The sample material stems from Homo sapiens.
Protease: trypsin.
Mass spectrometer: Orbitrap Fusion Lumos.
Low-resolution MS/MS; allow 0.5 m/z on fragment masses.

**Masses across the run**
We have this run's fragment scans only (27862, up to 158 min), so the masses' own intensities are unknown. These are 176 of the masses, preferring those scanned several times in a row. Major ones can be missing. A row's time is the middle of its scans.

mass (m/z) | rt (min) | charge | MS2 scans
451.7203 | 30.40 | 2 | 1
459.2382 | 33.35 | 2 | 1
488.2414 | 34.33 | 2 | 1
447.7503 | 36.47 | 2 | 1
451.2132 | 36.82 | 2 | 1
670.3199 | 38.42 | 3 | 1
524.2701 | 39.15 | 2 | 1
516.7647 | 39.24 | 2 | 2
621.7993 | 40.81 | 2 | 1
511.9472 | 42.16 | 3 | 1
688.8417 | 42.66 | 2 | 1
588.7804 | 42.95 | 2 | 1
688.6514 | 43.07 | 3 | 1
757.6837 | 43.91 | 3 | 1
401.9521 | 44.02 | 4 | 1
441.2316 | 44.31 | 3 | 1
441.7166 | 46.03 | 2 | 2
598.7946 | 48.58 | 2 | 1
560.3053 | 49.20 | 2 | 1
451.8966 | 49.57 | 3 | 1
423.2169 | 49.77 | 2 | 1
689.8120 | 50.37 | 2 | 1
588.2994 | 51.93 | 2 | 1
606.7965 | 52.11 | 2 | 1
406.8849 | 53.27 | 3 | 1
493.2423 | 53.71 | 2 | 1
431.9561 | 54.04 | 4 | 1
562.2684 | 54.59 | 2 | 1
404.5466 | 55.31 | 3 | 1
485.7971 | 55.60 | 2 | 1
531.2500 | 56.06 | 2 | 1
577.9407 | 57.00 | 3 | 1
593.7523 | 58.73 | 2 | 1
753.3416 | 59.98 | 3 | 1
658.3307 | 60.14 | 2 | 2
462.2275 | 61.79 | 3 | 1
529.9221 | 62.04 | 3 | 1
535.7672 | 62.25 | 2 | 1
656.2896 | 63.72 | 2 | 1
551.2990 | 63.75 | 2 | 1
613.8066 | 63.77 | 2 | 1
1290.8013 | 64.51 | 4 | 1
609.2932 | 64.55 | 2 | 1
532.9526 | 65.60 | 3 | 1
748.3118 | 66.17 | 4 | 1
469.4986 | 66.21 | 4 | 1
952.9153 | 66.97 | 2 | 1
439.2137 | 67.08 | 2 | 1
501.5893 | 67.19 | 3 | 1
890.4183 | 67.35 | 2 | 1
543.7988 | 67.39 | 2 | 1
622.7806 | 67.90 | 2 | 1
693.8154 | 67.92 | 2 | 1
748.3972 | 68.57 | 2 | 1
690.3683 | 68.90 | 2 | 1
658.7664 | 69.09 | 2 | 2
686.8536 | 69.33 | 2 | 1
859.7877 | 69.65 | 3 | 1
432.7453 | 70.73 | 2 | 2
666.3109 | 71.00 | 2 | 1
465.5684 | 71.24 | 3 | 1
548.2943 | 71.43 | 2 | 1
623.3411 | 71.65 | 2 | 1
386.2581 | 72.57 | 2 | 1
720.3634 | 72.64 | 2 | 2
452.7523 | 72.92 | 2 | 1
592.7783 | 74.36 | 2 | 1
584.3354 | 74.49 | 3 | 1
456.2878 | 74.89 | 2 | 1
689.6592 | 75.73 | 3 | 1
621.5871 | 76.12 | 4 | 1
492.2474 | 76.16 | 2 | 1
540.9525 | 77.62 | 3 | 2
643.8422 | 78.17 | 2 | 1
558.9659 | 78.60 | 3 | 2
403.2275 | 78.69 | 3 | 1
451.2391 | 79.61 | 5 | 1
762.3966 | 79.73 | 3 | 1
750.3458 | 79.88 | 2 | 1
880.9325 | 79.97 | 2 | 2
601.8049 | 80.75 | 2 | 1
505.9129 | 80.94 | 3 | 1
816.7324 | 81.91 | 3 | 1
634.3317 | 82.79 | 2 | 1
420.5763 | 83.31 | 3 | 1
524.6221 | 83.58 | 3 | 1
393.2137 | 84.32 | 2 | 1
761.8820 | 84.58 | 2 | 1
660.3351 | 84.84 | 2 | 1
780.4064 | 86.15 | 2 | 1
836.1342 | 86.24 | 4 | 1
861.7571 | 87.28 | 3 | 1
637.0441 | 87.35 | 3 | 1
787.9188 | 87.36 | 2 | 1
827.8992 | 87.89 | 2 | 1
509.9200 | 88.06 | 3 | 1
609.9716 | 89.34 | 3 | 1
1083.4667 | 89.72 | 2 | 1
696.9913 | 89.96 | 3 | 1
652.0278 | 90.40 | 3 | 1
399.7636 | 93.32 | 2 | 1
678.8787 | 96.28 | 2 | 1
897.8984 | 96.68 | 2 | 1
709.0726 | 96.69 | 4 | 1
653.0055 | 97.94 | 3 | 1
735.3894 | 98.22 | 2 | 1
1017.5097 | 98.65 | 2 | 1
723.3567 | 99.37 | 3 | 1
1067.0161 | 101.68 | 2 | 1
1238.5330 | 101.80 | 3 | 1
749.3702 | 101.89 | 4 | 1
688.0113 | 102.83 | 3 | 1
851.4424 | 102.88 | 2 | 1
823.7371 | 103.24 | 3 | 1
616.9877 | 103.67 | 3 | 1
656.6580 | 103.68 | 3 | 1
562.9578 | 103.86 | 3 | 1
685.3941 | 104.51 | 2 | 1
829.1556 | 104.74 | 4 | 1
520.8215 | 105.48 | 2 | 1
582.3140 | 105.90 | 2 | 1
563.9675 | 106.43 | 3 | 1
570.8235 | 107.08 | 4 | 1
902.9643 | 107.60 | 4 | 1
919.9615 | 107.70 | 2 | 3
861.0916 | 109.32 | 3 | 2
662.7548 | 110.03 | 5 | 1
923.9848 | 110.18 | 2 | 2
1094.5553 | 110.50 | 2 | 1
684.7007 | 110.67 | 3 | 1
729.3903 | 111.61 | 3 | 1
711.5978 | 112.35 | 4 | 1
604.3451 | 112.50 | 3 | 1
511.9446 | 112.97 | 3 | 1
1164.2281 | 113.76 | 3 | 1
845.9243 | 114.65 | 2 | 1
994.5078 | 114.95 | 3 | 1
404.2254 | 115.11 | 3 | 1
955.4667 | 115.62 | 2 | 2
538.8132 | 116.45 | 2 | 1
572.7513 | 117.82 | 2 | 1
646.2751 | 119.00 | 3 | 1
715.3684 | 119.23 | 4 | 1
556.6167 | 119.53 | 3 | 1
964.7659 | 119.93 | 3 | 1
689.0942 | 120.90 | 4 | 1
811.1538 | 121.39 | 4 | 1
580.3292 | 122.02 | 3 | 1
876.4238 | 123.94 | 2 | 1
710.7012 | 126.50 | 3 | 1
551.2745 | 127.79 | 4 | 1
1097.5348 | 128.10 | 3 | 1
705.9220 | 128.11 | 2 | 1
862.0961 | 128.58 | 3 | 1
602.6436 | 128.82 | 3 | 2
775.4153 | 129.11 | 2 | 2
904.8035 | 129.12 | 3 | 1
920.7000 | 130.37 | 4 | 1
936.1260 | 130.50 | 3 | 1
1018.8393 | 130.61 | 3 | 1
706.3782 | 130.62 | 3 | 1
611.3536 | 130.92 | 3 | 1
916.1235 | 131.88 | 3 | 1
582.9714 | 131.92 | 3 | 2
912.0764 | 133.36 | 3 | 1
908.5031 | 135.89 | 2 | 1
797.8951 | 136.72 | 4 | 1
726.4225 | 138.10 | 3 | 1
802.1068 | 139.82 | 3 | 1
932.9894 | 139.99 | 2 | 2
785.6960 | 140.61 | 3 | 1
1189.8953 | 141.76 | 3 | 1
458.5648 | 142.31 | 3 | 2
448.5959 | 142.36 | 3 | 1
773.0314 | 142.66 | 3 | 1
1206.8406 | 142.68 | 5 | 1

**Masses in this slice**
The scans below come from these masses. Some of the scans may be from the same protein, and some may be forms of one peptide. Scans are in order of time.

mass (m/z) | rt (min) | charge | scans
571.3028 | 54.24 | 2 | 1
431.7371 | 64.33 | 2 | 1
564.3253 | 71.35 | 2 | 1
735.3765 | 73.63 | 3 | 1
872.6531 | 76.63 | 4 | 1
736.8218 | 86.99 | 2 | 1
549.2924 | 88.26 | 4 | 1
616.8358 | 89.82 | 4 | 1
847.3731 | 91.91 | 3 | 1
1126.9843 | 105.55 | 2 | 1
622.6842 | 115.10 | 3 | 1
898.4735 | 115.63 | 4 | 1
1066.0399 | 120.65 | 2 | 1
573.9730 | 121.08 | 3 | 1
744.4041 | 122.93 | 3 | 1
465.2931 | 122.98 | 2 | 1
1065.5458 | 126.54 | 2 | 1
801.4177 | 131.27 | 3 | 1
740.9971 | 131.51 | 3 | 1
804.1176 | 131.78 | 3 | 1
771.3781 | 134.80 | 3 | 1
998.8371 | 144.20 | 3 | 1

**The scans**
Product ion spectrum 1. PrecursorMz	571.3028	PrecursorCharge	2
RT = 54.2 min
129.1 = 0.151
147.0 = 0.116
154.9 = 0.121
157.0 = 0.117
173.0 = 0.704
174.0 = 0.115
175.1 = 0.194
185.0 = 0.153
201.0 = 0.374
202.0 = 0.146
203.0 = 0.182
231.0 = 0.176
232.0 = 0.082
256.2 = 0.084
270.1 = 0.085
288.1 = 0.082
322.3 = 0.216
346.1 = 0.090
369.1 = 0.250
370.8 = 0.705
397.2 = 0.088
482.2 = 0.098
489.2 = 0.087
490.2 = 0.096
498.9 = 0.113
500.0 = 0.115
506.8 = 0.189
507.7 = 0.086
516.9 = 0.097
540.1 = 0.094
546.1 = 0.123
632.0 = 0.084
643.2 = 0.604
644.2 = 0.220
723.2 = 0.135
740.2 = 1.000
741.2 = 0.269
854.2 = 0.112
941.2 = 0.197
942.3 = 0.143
Peak assignments: 175.1 -> y1 +R, 489.2 -> y4 +SNL, 546.1 -> y5 +G, 643.2 -> y6 +P, 322.3 -> y6 2+, 740.2 -> y7 +P, 370.8 -> y7 2+, 941.2 -> y9 +SN, 201.0 -> b2 +SI, 157.0 -> y1-H2O, 173.0 -> a2, 270.1 -> b3-H2O or y2-H2O, 288.1 -> y2 or b3, 723.2 -> b8-NH3 or y7-NH3, 854.2 -> b9 or y8, 644.2 -> y6 isotope, 741.2 -> y7 isotope, 942.3 -> y9 isotope
First choice: SISNPPGSNLR
Reliability: 0.99

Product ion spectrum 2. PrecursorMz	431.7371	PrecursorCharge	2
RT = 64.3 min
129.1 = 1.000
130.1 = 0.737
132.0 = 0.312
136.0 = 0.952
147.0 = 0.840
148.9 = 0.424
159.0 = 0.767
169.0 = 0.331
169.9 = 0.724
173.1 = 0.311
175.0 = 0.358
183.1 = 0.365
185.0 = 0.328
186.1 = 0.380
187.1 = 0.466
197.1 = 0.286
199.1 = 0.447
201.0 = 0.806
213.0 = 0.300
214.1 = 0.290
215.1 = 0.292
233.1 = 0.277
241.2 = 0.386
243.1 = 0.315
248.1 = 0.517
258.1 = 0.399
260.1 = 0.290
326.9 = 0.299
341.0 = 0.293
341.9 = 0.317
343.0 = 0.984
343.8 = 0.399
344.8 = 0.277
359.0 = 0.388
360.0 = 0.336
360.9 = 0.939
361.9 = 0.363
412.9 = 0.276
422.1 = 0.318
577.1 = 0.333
Peak assignments: 147.0 -> y1 +K, 248.1 -> y2 +T, 360.9 -> y3 +I, 577.1 -> y5 +ES, 258.1 -> a2
First choice: WVESITK
Reliability: 0.95

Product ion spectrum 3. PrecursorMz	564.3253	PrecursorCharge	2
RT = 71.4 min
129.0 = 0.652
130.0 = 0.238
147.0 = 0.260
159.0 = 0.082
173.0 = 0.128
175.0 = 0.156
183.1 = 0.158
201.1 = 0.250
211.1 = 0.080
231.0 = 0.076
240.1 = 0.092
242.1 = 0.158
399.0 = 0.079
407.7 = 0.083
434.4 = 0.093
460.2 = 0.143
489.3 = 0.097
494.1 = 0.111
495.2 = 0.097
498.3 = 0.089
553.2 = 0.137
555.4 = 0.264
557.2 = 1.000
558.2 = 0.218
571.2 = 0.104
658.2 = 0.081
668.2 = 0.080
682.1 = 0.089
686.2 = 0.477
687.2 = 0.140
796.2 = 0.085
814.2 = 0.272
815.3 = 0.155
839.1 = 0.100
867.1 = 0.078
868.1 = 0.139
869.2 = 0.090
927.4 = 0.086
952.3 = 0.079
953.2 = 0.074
Peak assignments: 147.0 -> y1 +K, 571.2 -> y5, 814.2 -> y7 +DK, 407.7 -> y7 2+, 927.4 -> y8 +I, 201.1 -> b2 +TV, 557.2 -> b5 +IDK, 129.0 -> y1-H2O, 553.2 -> y5-H2O, 183.1 -> b2-H2O, 173.0 -> a2, 555.4 -> precursor-H2O 2+, 558.2 -> b5 isotope, 815.3 -> y7 isotope
First choice: TVIDKSHLSK
Reliability: 0.90

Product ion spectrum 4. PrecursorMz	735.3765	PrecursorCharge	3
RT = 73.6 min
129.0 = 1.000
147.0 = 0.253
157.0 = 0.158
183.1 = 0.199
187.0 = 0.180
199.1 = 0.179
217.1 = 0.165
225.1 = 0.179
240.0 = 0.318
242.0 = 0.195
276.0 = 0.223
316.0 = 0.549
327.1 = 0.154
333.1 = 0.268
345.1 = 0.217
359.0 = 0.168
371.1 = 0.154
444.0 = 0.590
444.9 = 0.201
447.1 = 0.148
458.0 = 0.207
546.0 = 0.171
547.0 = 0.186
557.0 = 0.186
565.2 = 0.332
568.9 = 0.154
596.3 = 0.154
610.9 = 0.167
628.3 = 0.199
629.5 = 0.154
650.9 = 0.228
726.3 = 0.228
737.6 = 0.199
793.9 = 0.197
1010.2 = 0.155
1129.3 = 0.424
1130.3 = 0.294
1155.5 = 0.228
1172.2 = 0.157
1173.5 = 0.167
Peak assignments: 147.0 -> y1 +K, 276.0 -> y2 +E, 1129.3 -> y10, 565.2 -> y10 2+, 650.9 -> y11 2+ +K[+43.0058], 187.0 -> b2 +EG, 129.0 -> y1-H2O, 316.0 -> b3-H2O, 444.0 -> b4-H2O, 547.0 -> a5, 557.0 -> b5-H2O or y10-NH3 2+, 444.9 -> b4-H2O isotope, 1130.3 -> y10 isotope
First choice: EGM[+15.9949]QLISEK[+43.0058]PETEAVVKEK
Reliability: 0.45
Other possibilities: EGM[+15.9949]QLISEKPETEAVVK[+43.0058]EK 0.30
Localization is not certain.

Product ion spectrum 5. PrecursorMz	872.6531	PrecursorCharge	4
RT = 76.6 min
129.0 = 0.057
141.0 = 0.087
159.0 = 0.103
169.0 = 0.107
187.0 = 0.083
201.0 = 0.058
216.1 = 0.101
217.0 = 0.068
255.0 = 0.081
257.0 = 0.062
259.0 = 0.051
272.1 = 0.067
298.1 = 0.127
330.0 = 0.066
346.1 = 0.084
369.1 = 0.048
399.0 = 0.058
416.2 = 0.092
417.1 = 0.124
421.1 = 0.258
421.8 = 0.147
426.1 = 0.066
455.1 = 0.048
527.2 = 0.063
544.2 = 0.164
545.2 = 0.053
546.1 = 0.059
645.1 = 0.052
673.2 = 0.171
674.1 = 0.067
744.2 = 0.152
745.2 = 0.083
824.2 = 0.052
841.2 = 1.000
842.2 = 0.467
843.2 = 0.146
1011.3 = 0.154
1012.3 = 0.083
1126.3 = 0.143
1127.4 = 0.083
Peak assignments: 272.1 -> y2 +PR, 416.2 -> y4 +GS, 544.2 -> y5 +Q, 673.2 -> y6 +E, 744.2 -> y7 +A, 841.2 -> y8 +P, 421.1 -> y8 2+, 1011.3 -> y10 +GL, 1126.3 -> y11 +N[+0.9840], 187.0 -> b2 +VS, 645.1 -> b6, 255.0 -> y2-NH3, 399.0 -> y4-NH3, 527.2 -> y5-NH3, 824.2 -> y8-NH3, 169.0 -> b2-H2O, 298.1 -> b3-H2O, 417.1 -> a4, 159.0 -> imm W, 545.2 -> y5 isotope, 674.1 -> y6 isotope, 745.2 -> y7 isotope, 842.2 -> y8 isotope, 1012.3 -> y10 isotope, 1127.4 -> y11 isotope
First choice: VSEEAESQQQWDTSKGEQVSQN[+0.9840]GLPAEQGSPR
Reliability: 0.35

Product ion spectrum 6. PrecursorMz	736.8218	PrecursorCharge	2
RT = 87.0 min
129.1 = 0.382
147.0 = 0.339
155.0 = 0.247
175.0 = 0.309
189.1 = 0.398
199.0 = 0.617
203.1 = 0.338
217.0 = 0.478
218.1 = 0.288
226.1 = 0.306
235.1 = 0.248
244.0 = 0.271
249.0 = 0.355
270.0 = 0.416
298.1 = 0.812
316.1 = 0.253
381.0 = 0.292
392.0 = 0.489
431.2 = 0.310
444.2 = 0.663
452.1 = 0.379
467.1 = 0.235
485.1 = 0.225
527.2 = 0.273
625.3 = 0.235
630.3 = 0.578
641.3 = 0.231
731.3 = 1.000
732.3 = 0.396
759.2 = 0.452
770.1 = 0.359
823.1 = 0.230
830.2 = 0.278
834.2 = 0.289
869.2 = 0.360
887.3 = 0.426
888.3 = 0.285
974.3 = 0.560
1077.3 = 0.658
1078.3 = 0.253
Peak assignments: 147.0 -> y1 +K, 316.1 -> b2 +EW, 431.2 -> b3 +D, 759.2 -> b6 +AEK, 129.1 -> y1-H2O, 298.1 -> b2-H2O, 485.1 -> b4-NH3
First choice: EWDAEKTDGM[+15.9949]FK
Reliability: 0.90

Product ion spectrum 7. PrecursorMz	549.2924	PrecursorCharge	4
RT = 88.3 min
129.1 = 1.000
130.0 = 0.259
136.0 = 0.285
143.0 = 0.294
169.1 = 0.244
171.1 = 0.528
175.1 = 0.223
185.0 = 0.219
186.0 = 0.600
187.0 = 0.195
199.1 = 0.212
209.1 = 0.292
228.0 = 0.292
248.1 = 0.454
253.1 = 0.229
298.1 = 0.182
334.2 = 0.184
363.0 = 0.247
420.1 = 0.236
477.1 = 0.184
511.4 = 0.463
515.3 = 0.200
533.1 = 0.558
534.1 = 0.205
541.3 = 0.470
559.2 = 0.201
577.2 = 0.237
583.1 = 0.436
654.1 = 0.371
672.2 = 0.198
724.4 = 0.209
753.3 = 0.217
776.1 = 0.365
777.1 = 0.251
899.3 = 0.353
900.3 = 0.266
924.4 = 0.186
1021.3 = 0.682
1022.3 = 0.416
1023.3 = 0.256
Peak assignments: 248.1 -> y2 +TK, 577.2 -> y5 +TID, 724.4 -> y6 +F, 924.4 -> y8 +AE, 1021.3 -> y9 +P, 209.1 -> b2 +AH, 420.1 -> b5 +GPG, 533.1 -> b6 +L, 776.1 -> b9 +EGG, 129.1 -> y1-H2O, 559.2 -> y5-H2O, 363.0 -> y3 or b4, 534.1 -> b6 isotope, 1022.3 -> y9 isotope
First choice: AHGPGLEGGLVGKPAEFTIDTK
Reliability: 0.90

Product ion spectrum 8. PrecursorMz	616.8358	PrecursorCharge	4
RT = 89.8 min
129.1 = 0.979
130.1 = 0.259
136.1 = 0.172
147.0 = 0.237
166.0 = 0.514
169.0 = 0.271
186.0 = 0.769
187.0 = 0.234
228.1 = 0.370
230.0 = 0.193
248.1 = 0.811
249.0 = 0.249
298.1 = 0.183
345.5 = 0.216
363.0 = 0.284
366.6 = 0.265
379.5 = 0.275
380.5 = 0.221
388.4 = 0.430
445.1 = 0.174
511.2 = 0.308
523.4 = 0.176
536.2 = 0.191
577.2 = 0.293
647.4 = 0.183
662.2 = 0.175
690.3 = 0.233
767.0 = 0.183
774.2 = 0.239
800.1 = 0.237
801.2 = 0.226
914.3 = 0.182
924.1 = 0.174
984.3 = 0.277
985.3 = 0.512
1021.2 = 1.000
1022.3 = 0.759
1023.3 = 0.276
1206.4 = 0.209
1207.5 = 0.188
Compared with scan 7, this peptide measures about 270.17 Da heavier. Recurring here: that scan's y2, y5 and y9. Moved by the same mass: that scan's b5 to 690.3 (b7 here).
Peak assignments: 147.0 -> y1 +K, 248.1 -> y2 +T, 363.0 -> y3 +D, 577.2 -> y5 +TI, 1021.2 -> y9, 511.2 -> y9 2+, 1206.4 -> y11 +GK, 767.0 -> y15 2+, 136.1 -> b2 2+ +[+43.0058]-VK, 536.2 -> b5 +AHG, 690.3 -> b7 +PG, 345.5 -> b7 2+, 129.1 -> y1-H2O, 230.0 -> y2-H2O, 914.3 -> b9-H2O, 1022.3 -> y9 isotope, 1207.5 -> y11 isotope
First choice: [+43.0058]-VKAHGPGLEGGLVGKPAEFTIDTK
Reliability: 0.55
Other possibilities: VK[+43.0058]AHGPGLEGGLVGKPAEFTIDTK 0.15
Localization is not certain.

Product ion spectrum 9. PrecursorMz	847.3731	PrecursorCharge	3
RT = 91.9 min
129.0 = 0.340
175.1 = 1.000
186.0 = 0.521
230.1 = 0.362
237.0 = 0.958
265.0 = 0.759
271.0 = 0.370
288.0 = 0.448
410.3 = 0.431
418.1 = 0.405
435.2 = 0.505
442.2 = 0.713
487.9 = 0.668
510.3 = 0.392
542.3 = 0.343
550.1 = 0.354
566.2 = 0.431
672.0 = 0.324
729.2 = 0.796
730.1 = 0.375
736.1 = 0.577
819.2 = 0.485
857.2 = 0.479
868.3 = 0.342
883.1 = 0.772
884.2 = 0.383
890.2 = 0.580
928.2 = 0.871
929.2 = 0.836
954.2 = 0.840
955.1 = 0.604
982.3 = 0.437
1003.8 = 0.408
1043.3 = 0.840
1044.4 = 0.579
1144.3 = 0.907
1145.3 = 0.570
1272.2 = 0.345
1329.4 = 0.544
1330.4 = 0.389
Peak assignments: 175.1 -> y1 +R, 288.0 -> y2 +L, 435.2 -> y3 +F, 566.2 -> y4 +M, 729.2 -> y5 +Y, 857.2 -> y6 +Q, 928.2 -> y7 +A, 1043.3 -> y8 +D, 1144.3 -> y9 +T, 1329.4 -> y11 +GQ, 550.1 -> b4, 736.1 -> b6 +GE, 883.1 -> b7 +M[+15.9949], 442.2 -> b7 2+, 982.3 -> b8 +V, 542.3 -> b9 2+ +T, 730.1 -> y5 isotope, 884.2 -> b7 isotope, 1044.4 -> y8 isotope, 1145.3 -> y9 isotope, 1330.4 -> y11 isotope
First choice: M[+15.9949]RDMGEM[+15.9949]VTQGQTDAQYMFLR
Reliability: 0.65
Other possibilities: MRDM[+15.9949]GEM[+15.9949]VTQGQTDAQYMFLR 0.30; M[+15.9949]RDM[+15.9949]GEMVTQGQTDAQYMFLR 0.05
Localization is not certain.

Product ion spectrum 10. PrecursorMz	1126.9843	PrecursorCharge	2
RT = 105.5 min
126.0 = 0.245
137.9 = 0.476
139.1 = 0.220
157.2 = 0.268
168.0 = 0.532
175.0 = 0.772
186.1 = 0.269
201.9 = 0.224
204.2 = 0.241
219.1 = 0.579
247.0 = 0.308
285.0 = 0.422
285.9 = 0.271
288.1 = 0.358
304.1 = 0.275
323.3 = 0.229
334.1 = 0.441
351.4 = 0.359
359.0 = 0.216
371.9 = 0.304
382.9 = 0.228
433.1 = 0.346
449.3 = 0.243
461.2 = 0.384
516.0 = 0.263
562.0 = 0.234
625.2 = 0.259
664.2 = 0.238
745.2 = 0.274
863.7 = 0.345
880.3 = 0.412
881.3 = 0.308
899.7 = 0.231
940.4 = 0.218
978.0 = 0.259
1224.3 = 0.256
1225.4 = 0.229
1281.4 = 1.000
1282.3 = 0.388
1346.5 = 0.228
Peak assignments: 175.0 -> y1 +R, 288.1 -> y2 +L, 745.2 -> y5 +YM[+15.9949]F, 247.0 -> b2 +DM, 304.1 -> b3 +G, 433.1 -> b4 +E, 664.2 -> y11-H2O 2+, 562.0 -> b5-H2O, 219.1 -> a2, 880.3 -> a8
First choice: DMGEM[+15.9949]VTQGQTDAQYM[+15.9949]FLR
Reliability: 0.90

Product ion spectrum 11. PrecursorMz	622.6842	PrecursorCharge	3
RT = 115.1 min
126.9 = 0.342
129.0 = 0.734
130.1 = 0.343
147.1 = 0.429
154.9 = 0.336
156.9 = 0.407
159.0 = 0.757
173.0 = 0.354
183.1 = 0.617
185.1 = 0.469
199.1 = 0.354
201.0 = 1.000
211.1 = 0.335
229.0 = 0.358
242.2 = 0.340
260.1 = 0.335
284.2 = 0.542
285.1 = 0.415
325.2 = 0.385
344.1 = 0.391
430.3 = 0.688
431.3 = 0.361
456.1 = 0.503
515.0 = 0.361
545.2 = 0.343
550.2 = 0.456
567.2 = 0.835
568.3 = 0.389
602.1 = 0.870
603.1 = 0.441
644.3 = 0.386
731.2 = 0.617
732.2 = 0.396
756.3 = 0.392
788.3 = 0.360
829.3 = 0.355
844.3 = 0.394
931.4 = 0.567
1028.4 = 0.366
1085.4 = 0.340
Peak assignments: 147.1 -> y1 +K, 260.1 -> y2 +L, 430.3 -> y4 +LG, 545.2 -> y5 +D, 602.1 -> y6 +G, 731.2 -> y7 +E, 844.3 -> y8 +L, 931.4 -> y9 +S, 1028.4 -> y10 +P, 515.0 -> y10 2+, 1085.4 -> y11 +G, 156.9 -> b1 +[+43.0058]-L, 567.2 -> b5, 284.2 -> b5 2+, 129.0 -> a1 or y1-H2O, 603.1 -> y6 isotope
First choice: [+43.0058]-LKGPQITGPSLEGDLGLK
Reliability: 0.60
Other possibilities: LK[+43.0058]GPQITGPSLEGDLGLK 0.30
Localization is not certain.

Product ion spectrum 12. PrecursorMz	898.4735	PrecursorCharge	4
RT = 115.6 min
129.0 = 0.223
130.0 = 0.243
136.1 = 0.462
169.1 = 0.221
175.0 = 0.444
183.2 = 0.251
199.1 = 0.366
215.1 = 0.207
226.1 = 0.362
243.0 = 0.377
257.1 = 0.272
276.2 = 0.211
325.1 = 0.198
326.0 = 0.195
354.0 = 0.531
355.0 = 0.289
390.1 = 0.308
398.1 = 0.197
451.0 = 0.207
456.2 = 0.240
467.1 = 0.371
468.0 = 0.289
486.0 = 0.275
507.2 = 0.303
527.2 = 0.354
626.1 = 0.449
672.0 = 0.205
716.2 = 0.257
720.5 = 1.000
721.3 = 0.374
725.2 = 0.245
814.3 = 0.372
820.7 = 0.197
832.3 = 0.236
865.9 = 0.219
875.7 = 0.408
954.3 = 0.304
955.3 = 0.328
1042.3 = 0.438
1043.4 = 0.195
Peak assignments: 175.0 -> y1 +R, 390.1 -> y4 +SAG, 527.2 -> y5 +H, 626.1 -> y6 +V, 725.2 -> y7 +V, 954.3 -> y9 +TQ, 672.0 -> y13 2+, 720.5 -> y14 2+ +P, 243.0 -> b2 +LE, 832.3 -> b7, 1042.3 -> b9 +PI, 814.3 -> b7-H2O, 1043.4 -> b9 isotope
First choice: LEGEFKQPIPASSMPQQIGIPTSSLTQVVHSAGR
Reliability: 0.90

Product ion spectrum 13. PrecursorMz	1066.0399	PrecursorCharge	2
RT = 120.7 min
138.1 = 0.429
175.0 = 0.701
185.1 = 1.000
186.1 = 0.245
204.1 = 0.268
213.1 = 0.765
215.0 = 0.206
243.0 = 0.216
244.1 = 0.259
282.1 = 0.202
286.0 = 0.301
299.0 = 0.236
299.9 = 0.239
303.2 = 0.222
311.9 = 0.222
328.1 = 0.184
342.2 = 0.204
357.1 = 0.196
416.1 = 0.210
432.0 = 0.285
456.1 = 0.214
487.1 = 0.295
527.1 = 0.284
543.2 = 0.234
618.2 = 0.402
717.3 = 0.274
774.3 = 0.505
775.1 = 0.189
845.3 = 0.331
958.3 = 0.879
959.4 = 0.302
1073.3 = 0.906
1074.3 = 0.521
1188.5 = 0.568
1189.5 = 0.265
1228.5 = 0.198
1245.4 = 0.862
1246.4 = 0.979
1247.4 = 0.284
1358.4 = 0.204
Peak assignments: 175.0 -> y1 +R, 303.2 -> y2 +Q, 416.1 -> y3 +L, 487.1 -> y4 +A, 618.2 -> y5 +M, 717.3 -> y6 +V, 774.3 -> y7 +G, 845.3 -> y8 +A, 958.3 -> y9 +L, 1073.3 -> y10 +D, 1188.5 -> y11 +N[+0.9840], 1245.4 -> y12 +G, 1358.4 -> y13 +L, 213.1 -> b2 +VI, 342.2 -> b3 +E, 286.0 -> y2-NH3, 1228.5 -> y12-NH3, 185.1 -> a2, 775.1 -> y7 isotope, 959.4 -> y9 isotope, 1074.3 -> y10 isotope, 1189.5 -> y11 isotope
First choice: VIESTQDLGN[+0.9840]DLAGVMALQR
Reliability: 0.40

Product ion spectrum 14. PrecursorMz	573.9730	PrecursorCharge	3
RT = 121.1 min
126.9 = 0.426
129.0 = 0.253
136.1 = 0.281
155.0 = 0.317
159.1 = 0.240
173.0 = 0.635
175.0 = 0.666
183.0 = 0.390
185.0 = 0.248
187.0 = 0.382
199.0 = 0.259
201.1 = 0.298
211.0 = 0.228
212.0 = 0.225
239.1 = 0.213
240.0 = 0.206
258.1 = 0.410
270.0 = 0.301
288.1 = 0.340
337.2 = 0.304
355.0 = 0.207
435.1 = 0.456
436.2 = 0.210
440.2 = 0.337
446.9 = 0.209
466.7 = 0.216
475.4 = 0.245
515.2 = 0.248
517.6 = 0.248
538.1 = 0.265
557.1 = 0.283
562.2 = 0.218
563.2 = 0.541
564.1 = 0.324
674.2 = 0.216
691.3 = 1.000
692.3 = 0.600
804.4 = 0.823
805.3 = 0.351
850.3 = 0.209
Peak assignments: 175.0 -> y1 +R, 435.1 -> y3 +FL, 563.2 -> y4 +Q, 691.3 -> y5 +Q, 804.4 -> y6 +L, 355.0 -> y8 3+ +SK[+43.0058], 201.1 -> b2 +EA, 515.2 -> b10 2+, 674.2 -> y5-NH3, 183.0 -> b2-H2O, 173.0 -> a2, 288.1 -> b3 or y2, 805.3 -> y6 isotope
First choice: EASLGEASK[+43.0058]LQQFLR
Reliability: 0.75
Other possibilities: [+43.0058]-EASLGEASKLQQFLR 0.05
Localization is not certain.

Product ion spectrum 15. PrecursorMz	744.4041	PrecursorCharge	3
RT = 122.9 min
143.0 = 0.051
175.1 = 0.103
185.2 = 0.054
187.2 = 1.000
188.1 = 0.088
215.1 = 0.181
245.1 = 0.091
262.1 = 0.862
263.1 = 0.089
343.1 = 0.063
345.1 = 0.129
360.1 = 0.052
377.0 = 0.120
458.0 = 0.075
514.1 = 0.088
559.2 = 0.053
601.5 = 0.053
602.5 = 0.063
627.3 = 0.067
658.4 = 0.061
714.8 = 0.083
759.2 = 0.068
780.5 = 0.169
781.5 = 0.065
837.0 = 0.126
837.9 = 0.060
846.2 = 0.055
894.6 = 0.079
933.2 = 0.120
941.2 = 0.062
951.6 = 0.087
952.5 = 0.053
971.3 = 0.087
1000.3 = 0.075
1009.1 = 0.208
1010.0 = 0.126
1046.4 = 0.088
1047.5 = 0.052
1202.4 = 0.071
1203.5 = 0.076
Peak assignments: none
First choice: no confident match

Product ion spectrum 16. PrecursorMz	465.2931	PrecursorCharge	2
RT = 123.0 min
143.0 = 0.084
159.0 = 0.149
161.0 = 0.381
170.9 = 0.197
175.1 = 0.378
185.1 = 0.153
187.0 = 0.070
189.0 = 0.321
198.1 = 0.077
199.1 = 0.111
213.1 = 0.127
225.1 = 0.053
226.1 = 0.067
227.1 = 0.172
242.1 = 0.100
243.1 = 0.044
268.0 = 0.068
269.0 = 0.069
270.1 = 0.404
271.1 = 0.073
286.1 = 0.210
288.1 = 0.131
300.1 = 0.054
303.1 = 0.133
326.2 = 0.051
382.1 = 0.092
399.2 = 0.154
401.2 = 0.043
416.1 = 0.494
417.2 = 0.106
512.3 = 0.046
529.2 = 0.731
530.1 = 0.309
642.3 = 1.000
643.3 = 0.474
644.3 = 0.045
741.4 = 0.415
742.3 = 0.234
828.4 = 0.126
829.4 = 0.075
Peak assignments: 175.1 -> y1 +R, 288.1 -> y2 +I, 187.0 -> b2 +AD, 300.1 -> b3 +I, 642.3 -> b6 +TKL, 270.1 -> y2-H2O, 159.0 -> a2, 529.2 -> y4 or b5, 643.3 -> b6 isotope
First choice: ADITKLIR
Reliability: 0.99

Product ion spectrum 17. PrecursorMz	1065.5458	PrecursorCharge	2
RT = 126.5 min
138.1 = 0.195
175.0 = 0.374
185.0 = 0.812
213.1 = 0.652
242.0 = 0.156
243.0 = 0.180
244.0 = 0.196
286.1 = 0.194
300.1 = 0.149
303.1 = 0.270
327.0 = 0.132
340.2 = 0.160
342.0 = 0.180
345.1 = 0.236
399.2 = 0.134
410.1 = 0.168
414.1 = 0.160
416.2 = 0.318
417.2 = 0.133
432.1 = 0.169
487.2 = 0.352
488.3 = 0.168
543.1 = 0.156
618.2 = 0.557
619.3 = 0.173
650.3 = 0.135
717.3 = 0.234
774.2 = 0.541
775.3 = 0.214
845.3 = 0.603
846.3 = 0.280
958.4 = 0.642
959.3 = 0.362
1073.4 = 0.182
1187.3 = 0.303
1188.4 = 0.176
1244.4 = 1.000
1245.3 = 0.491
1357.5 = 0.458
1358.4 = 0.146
Peak assignments: 175.0 -> y1 +R, 303.1 -> y2 +Q, 416.2 -> y3 +L, 487.2 -> y4 +A, 618.2 -> y5 +M, 717.3 -> y6 +V, 774.2 -> y7 +G, 845.3 -> y8 +A, 958.4 -> y9 +L, 1073.4 -> y10 +D, 1187.3 -> y11 +N, 1244.4 -> y12 +G, 1357.5 -> y13 +L, 213.1 -> b2 +VI, 342.0 -> b3 +E, 286.1 -> y2-NH3, 399.2 -> y3-NH3, 185.0 -> a2, 619.3 -> y5 isotope, 775.3 -> y7 isotope, 846.3 -> y8 isotope, 959.3 -> y9 isotope, 1188.4 -> y11 isotope, 1245.3 -> y12 isotope, 1358.4 -> y13 isotope
First choice: VIESTQDLGNDLAGVMALQR
Reliability: 0.99

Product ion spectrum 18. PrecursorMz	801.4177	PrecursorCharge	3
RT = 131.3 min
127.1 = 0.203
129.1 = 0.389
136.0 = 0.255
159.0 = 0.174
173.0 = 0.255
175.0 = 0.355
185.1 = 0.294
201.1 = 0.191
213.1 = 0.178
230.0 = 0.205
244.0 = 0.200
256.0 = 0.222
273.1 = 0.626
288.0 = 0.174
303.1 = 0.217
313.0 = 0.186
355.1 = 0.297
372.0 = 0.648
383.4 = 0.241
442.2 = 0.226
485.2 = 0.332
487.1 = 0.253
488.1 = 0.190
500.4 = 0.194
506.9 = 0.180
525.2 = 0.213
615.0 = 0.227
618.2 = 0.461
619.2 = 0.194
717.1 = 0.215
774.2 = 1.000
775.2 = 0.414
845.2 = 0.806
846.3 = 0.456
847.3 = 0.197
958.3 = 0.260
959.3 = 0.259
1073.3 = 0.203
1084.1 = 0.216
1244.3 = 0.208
Relative to scan 17, the neutral mass is about 272.15 Da heavier. Shared peaks include that scan's y2, y4, y5, y6, y7, y8, y10 and y12. Moved by the same mass: scan 17's b2 to 485.2 (b4 here).
Peak assignments: 175.0 -> y1 +R, 303.1 -> y2 +Q, 487.1 -> y4 +AL, 244.0 -> y4 2+, 618.2 -> y5 +M, 717.1 -> y6 +V, 774.2 -> y7 +G, 845.2 -> y8 +A, 1073.3 -> y10 +DL, 1244.3 -> y12 +GN, 273.1 -> b2 +TK[+43.0058], 372.0 -> b3 +V, 485.2 -> b4 +I, 256.0 -> b2-NH3, 355.1 -> b3-NH3, 958.3 -> y9 or b18 2+, 619.2 -> y5 isotope, 775.2 -> y7 isotope, 846.3 -> y8 isotope
First choice: TK[+43.0058]VIESTQDLGNDLAGVMALQR
Reliability: 0.75
Other possibilities: [+43.0058]-TKVIESTQDLGNDLAGVMALQR 0.15
Localization is not certain.

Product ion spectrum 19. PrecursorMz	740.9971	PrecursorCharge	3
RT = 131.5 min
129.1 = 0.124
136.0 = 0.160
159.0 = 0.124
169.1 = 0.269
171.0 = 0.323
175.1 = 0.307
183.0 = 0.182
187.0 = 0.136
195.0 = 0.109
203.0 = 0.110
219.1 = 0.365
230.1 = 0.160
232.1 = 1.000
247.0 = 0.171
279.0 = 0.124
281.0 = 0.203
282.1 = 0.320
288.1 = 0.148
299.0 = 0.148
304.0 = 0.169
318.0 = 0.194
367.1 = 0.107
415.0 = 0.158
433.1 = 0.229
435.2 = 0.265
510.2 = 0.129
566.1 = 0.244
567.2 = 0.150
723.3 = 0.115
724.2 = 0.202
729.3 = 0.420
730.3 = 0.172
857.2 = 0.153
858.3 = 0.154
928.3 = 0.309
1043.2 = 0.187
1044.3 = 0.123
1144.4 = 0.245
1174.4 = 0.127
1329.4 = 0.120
Compared with scan 10, this peptide measures about 31.98 Da lighter. The peaks in common include scan 10's b2, b3, b4, y1 and y2.
Peak assignments: 175.1 -> y1 +R, 288.1 -> y2 +L, 435.2 -> y3 +F, 566.1 -> y4 +M, 729.3 -> y5 +Y, 857.2 -> y6 +Q, 928.3 -> y7 +A, 1043.2 -> y8 +D, 1144.4 -> y9 +T, 1329.4 -> y11 +GQ, 247.0 -> b2 +DM, 304.0 -> b3 +G, 433.1 -> b4 +E, 415.0 -> b4-H2O, 219.1 -> a2, 136.0 -> imm Y, 730.3 -> y5 isotope, 1044.3 -> y8 isotope
First choice: DMGEMVTQGQTDAQYMFLR
Reliability: 0.99

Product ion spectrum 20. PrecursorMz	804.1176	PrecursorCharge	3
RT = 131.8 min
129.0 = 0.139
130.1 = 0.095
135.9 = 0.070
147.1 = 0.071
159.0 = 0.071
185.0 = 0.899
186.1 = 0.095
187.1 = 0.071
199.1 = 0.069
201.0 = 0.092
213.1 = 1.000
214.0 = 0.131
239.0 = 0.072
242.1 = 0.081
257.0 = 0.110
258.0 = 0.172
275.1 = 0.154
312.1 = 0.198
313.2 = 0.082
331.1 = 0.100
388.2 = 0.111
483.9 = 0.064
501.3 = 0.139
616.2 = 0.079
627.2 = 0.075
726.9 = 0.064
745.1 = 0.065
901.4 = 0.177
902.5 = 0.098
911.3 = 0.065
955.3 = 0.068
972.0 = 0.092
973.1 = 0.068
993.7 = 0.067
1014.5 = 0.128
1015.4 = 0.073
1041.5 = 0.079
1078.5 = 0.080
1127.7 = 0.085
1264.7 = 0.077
Peak assignments: 147.1 -> y1 +K, 275.1 -> y2 +Q, 388.2 -> y3 +L, 501.3 -> y4 +L, 616.2 -> y5 +D, 901.4 -> y8 +GVE, 1014.5 -> y9 +L, 1127.7 -> y10 +L, 1264.7 -> y11 +H, 993.7 -> y17 2+, 213.1 -> b2 +VL, 312.1 -> b3 +V, 955.3 -> b17 2+, 129.0 -> y1-H2O, 257.0 -> y2-H2O, 258.0 -> y2-NH3, 185.0 -> a2, 135.9 -> imm Y, 902.5 -> y8 isotope, 1015.4 -> y9 isotope
First choice: VLVLSQDYGK[+43.0058]HLLGVEDLLQK
Reliability: 0.70

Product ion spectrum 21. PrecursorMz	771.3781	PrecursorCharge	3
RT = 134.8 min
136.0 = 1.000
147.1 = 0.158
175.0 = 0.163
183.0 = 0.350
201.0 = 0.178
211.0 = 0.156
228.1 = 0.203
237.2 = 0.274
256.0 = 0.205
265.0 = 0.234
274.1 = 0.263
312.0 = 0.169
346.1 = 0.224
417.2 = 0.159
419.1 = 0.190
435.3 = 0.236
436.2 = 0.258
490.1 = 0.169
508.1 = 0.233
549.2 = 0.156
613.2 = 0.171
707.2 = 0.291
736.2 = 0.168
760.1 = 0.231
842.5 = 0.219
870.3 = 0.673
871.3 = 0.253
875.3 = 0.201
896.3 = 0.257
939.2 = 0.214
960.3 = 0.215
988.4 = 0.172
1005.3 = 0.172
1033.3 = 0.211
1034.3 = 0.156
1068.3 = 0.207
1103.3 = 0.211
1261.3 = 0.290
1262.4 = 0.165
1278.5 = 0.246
Peak assignments: 147.1 -> y1 +K, 960.3 -> y8, 274.1 -> b3 +DGT, 508.1 -> b5 +YA, 256.0 -> b3-H2O, 419.1 -> b4-H2O, 490.1 -> b5-H2O, 136.0 -> imm Y
First choice: DGTYAVTYVPLTAGM[+15.9949]YTLTMK
Reliability: 0.75
Other possibilities: DGTYAVTYVPLTAGMYTLTM[+15.9949]K 0.10
Localization is not certain.

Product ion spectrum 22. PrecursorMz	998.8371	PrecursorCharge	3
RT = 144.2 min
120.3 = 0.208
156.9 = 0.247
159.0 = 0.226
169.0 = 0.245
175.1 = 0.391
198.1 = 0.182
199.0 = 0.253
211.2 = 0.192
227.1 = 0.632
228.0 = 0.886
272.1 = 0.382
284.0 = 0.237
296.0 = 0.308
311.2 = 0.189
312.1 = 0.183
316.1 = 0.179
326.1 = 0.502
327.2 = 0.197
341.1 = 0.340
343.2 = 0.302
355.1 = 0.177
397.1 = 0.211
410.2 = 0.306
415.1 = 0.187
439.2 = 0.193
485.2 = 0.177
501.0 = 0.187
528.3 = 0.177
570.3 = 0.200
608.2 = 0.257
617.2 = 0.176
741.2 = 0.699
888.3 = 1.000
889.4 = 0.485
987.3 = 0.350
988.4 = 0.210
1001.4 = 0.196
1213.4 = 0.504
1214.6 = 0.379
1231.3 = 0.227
Peak assignments: 175.1 -> y1 +R, 272.1 -> y2 +P, 343.2 -> y3 +A, 570.3 -> y5 +LN, 741.2 -> y7 +GN, 888.3 -> y8 +F, 987.3 -> y9 +V, 228.0 -> b2 +VQ, 341.1 -> b3 +I, 326.1 -> y3-NH3, 439.2 -> y4-H2O, 410.2 -> b4-H2O, 1213.4 -> b24 2+ or y11, 988.4 -> y9 isotope
First choice: VQISLSQGSAVFDFSGTGPEVFGNLNAPR
Reliability: 0.90

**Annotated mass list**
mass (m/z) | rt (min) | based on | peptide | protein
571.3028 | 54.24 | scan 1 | SISNPPGSNLR | WNK1
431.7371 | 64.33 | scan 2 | WVESITK | SOS1
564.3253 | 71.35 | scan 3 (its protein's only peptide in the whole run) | TVIDKSHLSK | SPAG1 (rests on one peptide)
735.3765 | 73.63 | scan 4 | EGM[+15.9949]QLISEK[+43.0058]PETEAVVKEK (only a guess) | SPTBN1, if the peptide is right
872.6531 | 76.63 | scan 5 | VSEEAESQQQWDTSKGEQVSQN[+0.9840]GLPAEQGSPR (only a guess) | SPTBN1, if the peptide is right
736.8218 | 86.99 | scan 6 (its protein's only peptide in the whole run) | EWDAEKTDGM[+15.9949]FK | CCDC9 (rests on one peptide)
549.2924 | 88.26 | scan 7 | AHGPGLEGGLVGKPAEFTIDTK | FLNB
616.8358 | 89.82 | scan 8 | [+43.0058]-VKAHGPGLEGGLVGKPAEFTIDTK (uncertain) | FLNB, if the peptide is right
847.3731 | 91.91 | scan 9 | M[+15.9949]RDMGEM[+15.9949]VTQGQTDAQYMFLR (site uncertain) | SPTBN1
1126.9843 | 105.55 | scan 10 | DMGEM[+15.9949]VTQGQTDAQYM[+15.9949]FLR | SPTBN1
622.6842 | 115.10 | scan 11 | [+43.0058]-LKGPQITGPSLEGDLGLK (site uncertain) | AHNAK
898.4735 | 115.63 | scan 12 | LEGEFKQPIPASSMPQQIGIPTSSLTQVVHSAGR | WNK1
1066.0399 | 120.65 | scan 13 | VIESTQDLGN[+0.9840]DLAGVMALQR (only a guess) | SPTBN1, if the peptide is right
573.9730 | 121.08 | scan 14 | EASLGEASK[+43.0058]LQQFLR (uncertain) | SPTBN1, if the peptide is right
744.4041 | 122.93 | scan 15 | unknown | -
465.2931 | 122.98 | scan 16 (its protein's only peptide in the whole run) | ADITKLIR | NRK (rests on one peptide)
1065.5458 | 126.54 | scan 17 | VIESTQDLGNDLAGVMALQR | SPTBN1
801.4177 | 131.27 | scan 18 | TK[+43.0058]VIESTQDLGNDLAGVMALQR (site uncertain) | SPTBN1
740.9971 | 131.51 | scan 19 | DMGEMVTQGQTDAQYMFLR | SPTBN1
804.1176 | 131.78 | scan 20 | VLVLSQDYGK[+43.0058]HLLGVEDLLQK (uncertain) | SPTBN1, if the peptide is right
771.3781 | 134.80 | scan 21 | DGTYAVTYVPLTAGM[+15.9949]YTLTMK (site uncertain) | FLNB
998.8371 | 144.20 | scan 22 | VQISLSQGSAVFDFSGTGPEVFGNLNAPR | OPLAH

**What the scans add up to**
- Scans 1 and 12: 2 peptides of Serine/threonine-protein kinase WNK1 (WNK1, Q9H4A3). These scans cover residues 1223-1256 and 2370-2380 of its 2382 residues.
- Scans 7 and 21: 2 peptides of Filamin-B (FLNB, O75369). These scans cover residues 1045-1066 and 1187-1207 of its 2602 residues. Scan 8 may belong here too.
- Scans 9, 10, 17, 18 and 19: 4 peptides of Spectrin beta chain, non-erythrocytic 1 (SPTBN1, Q01082). These scans cover residues 975-996 and 1121-1141 of its 2364 residues. Scans 4, 5, 13, 14 and 20 may belong here too.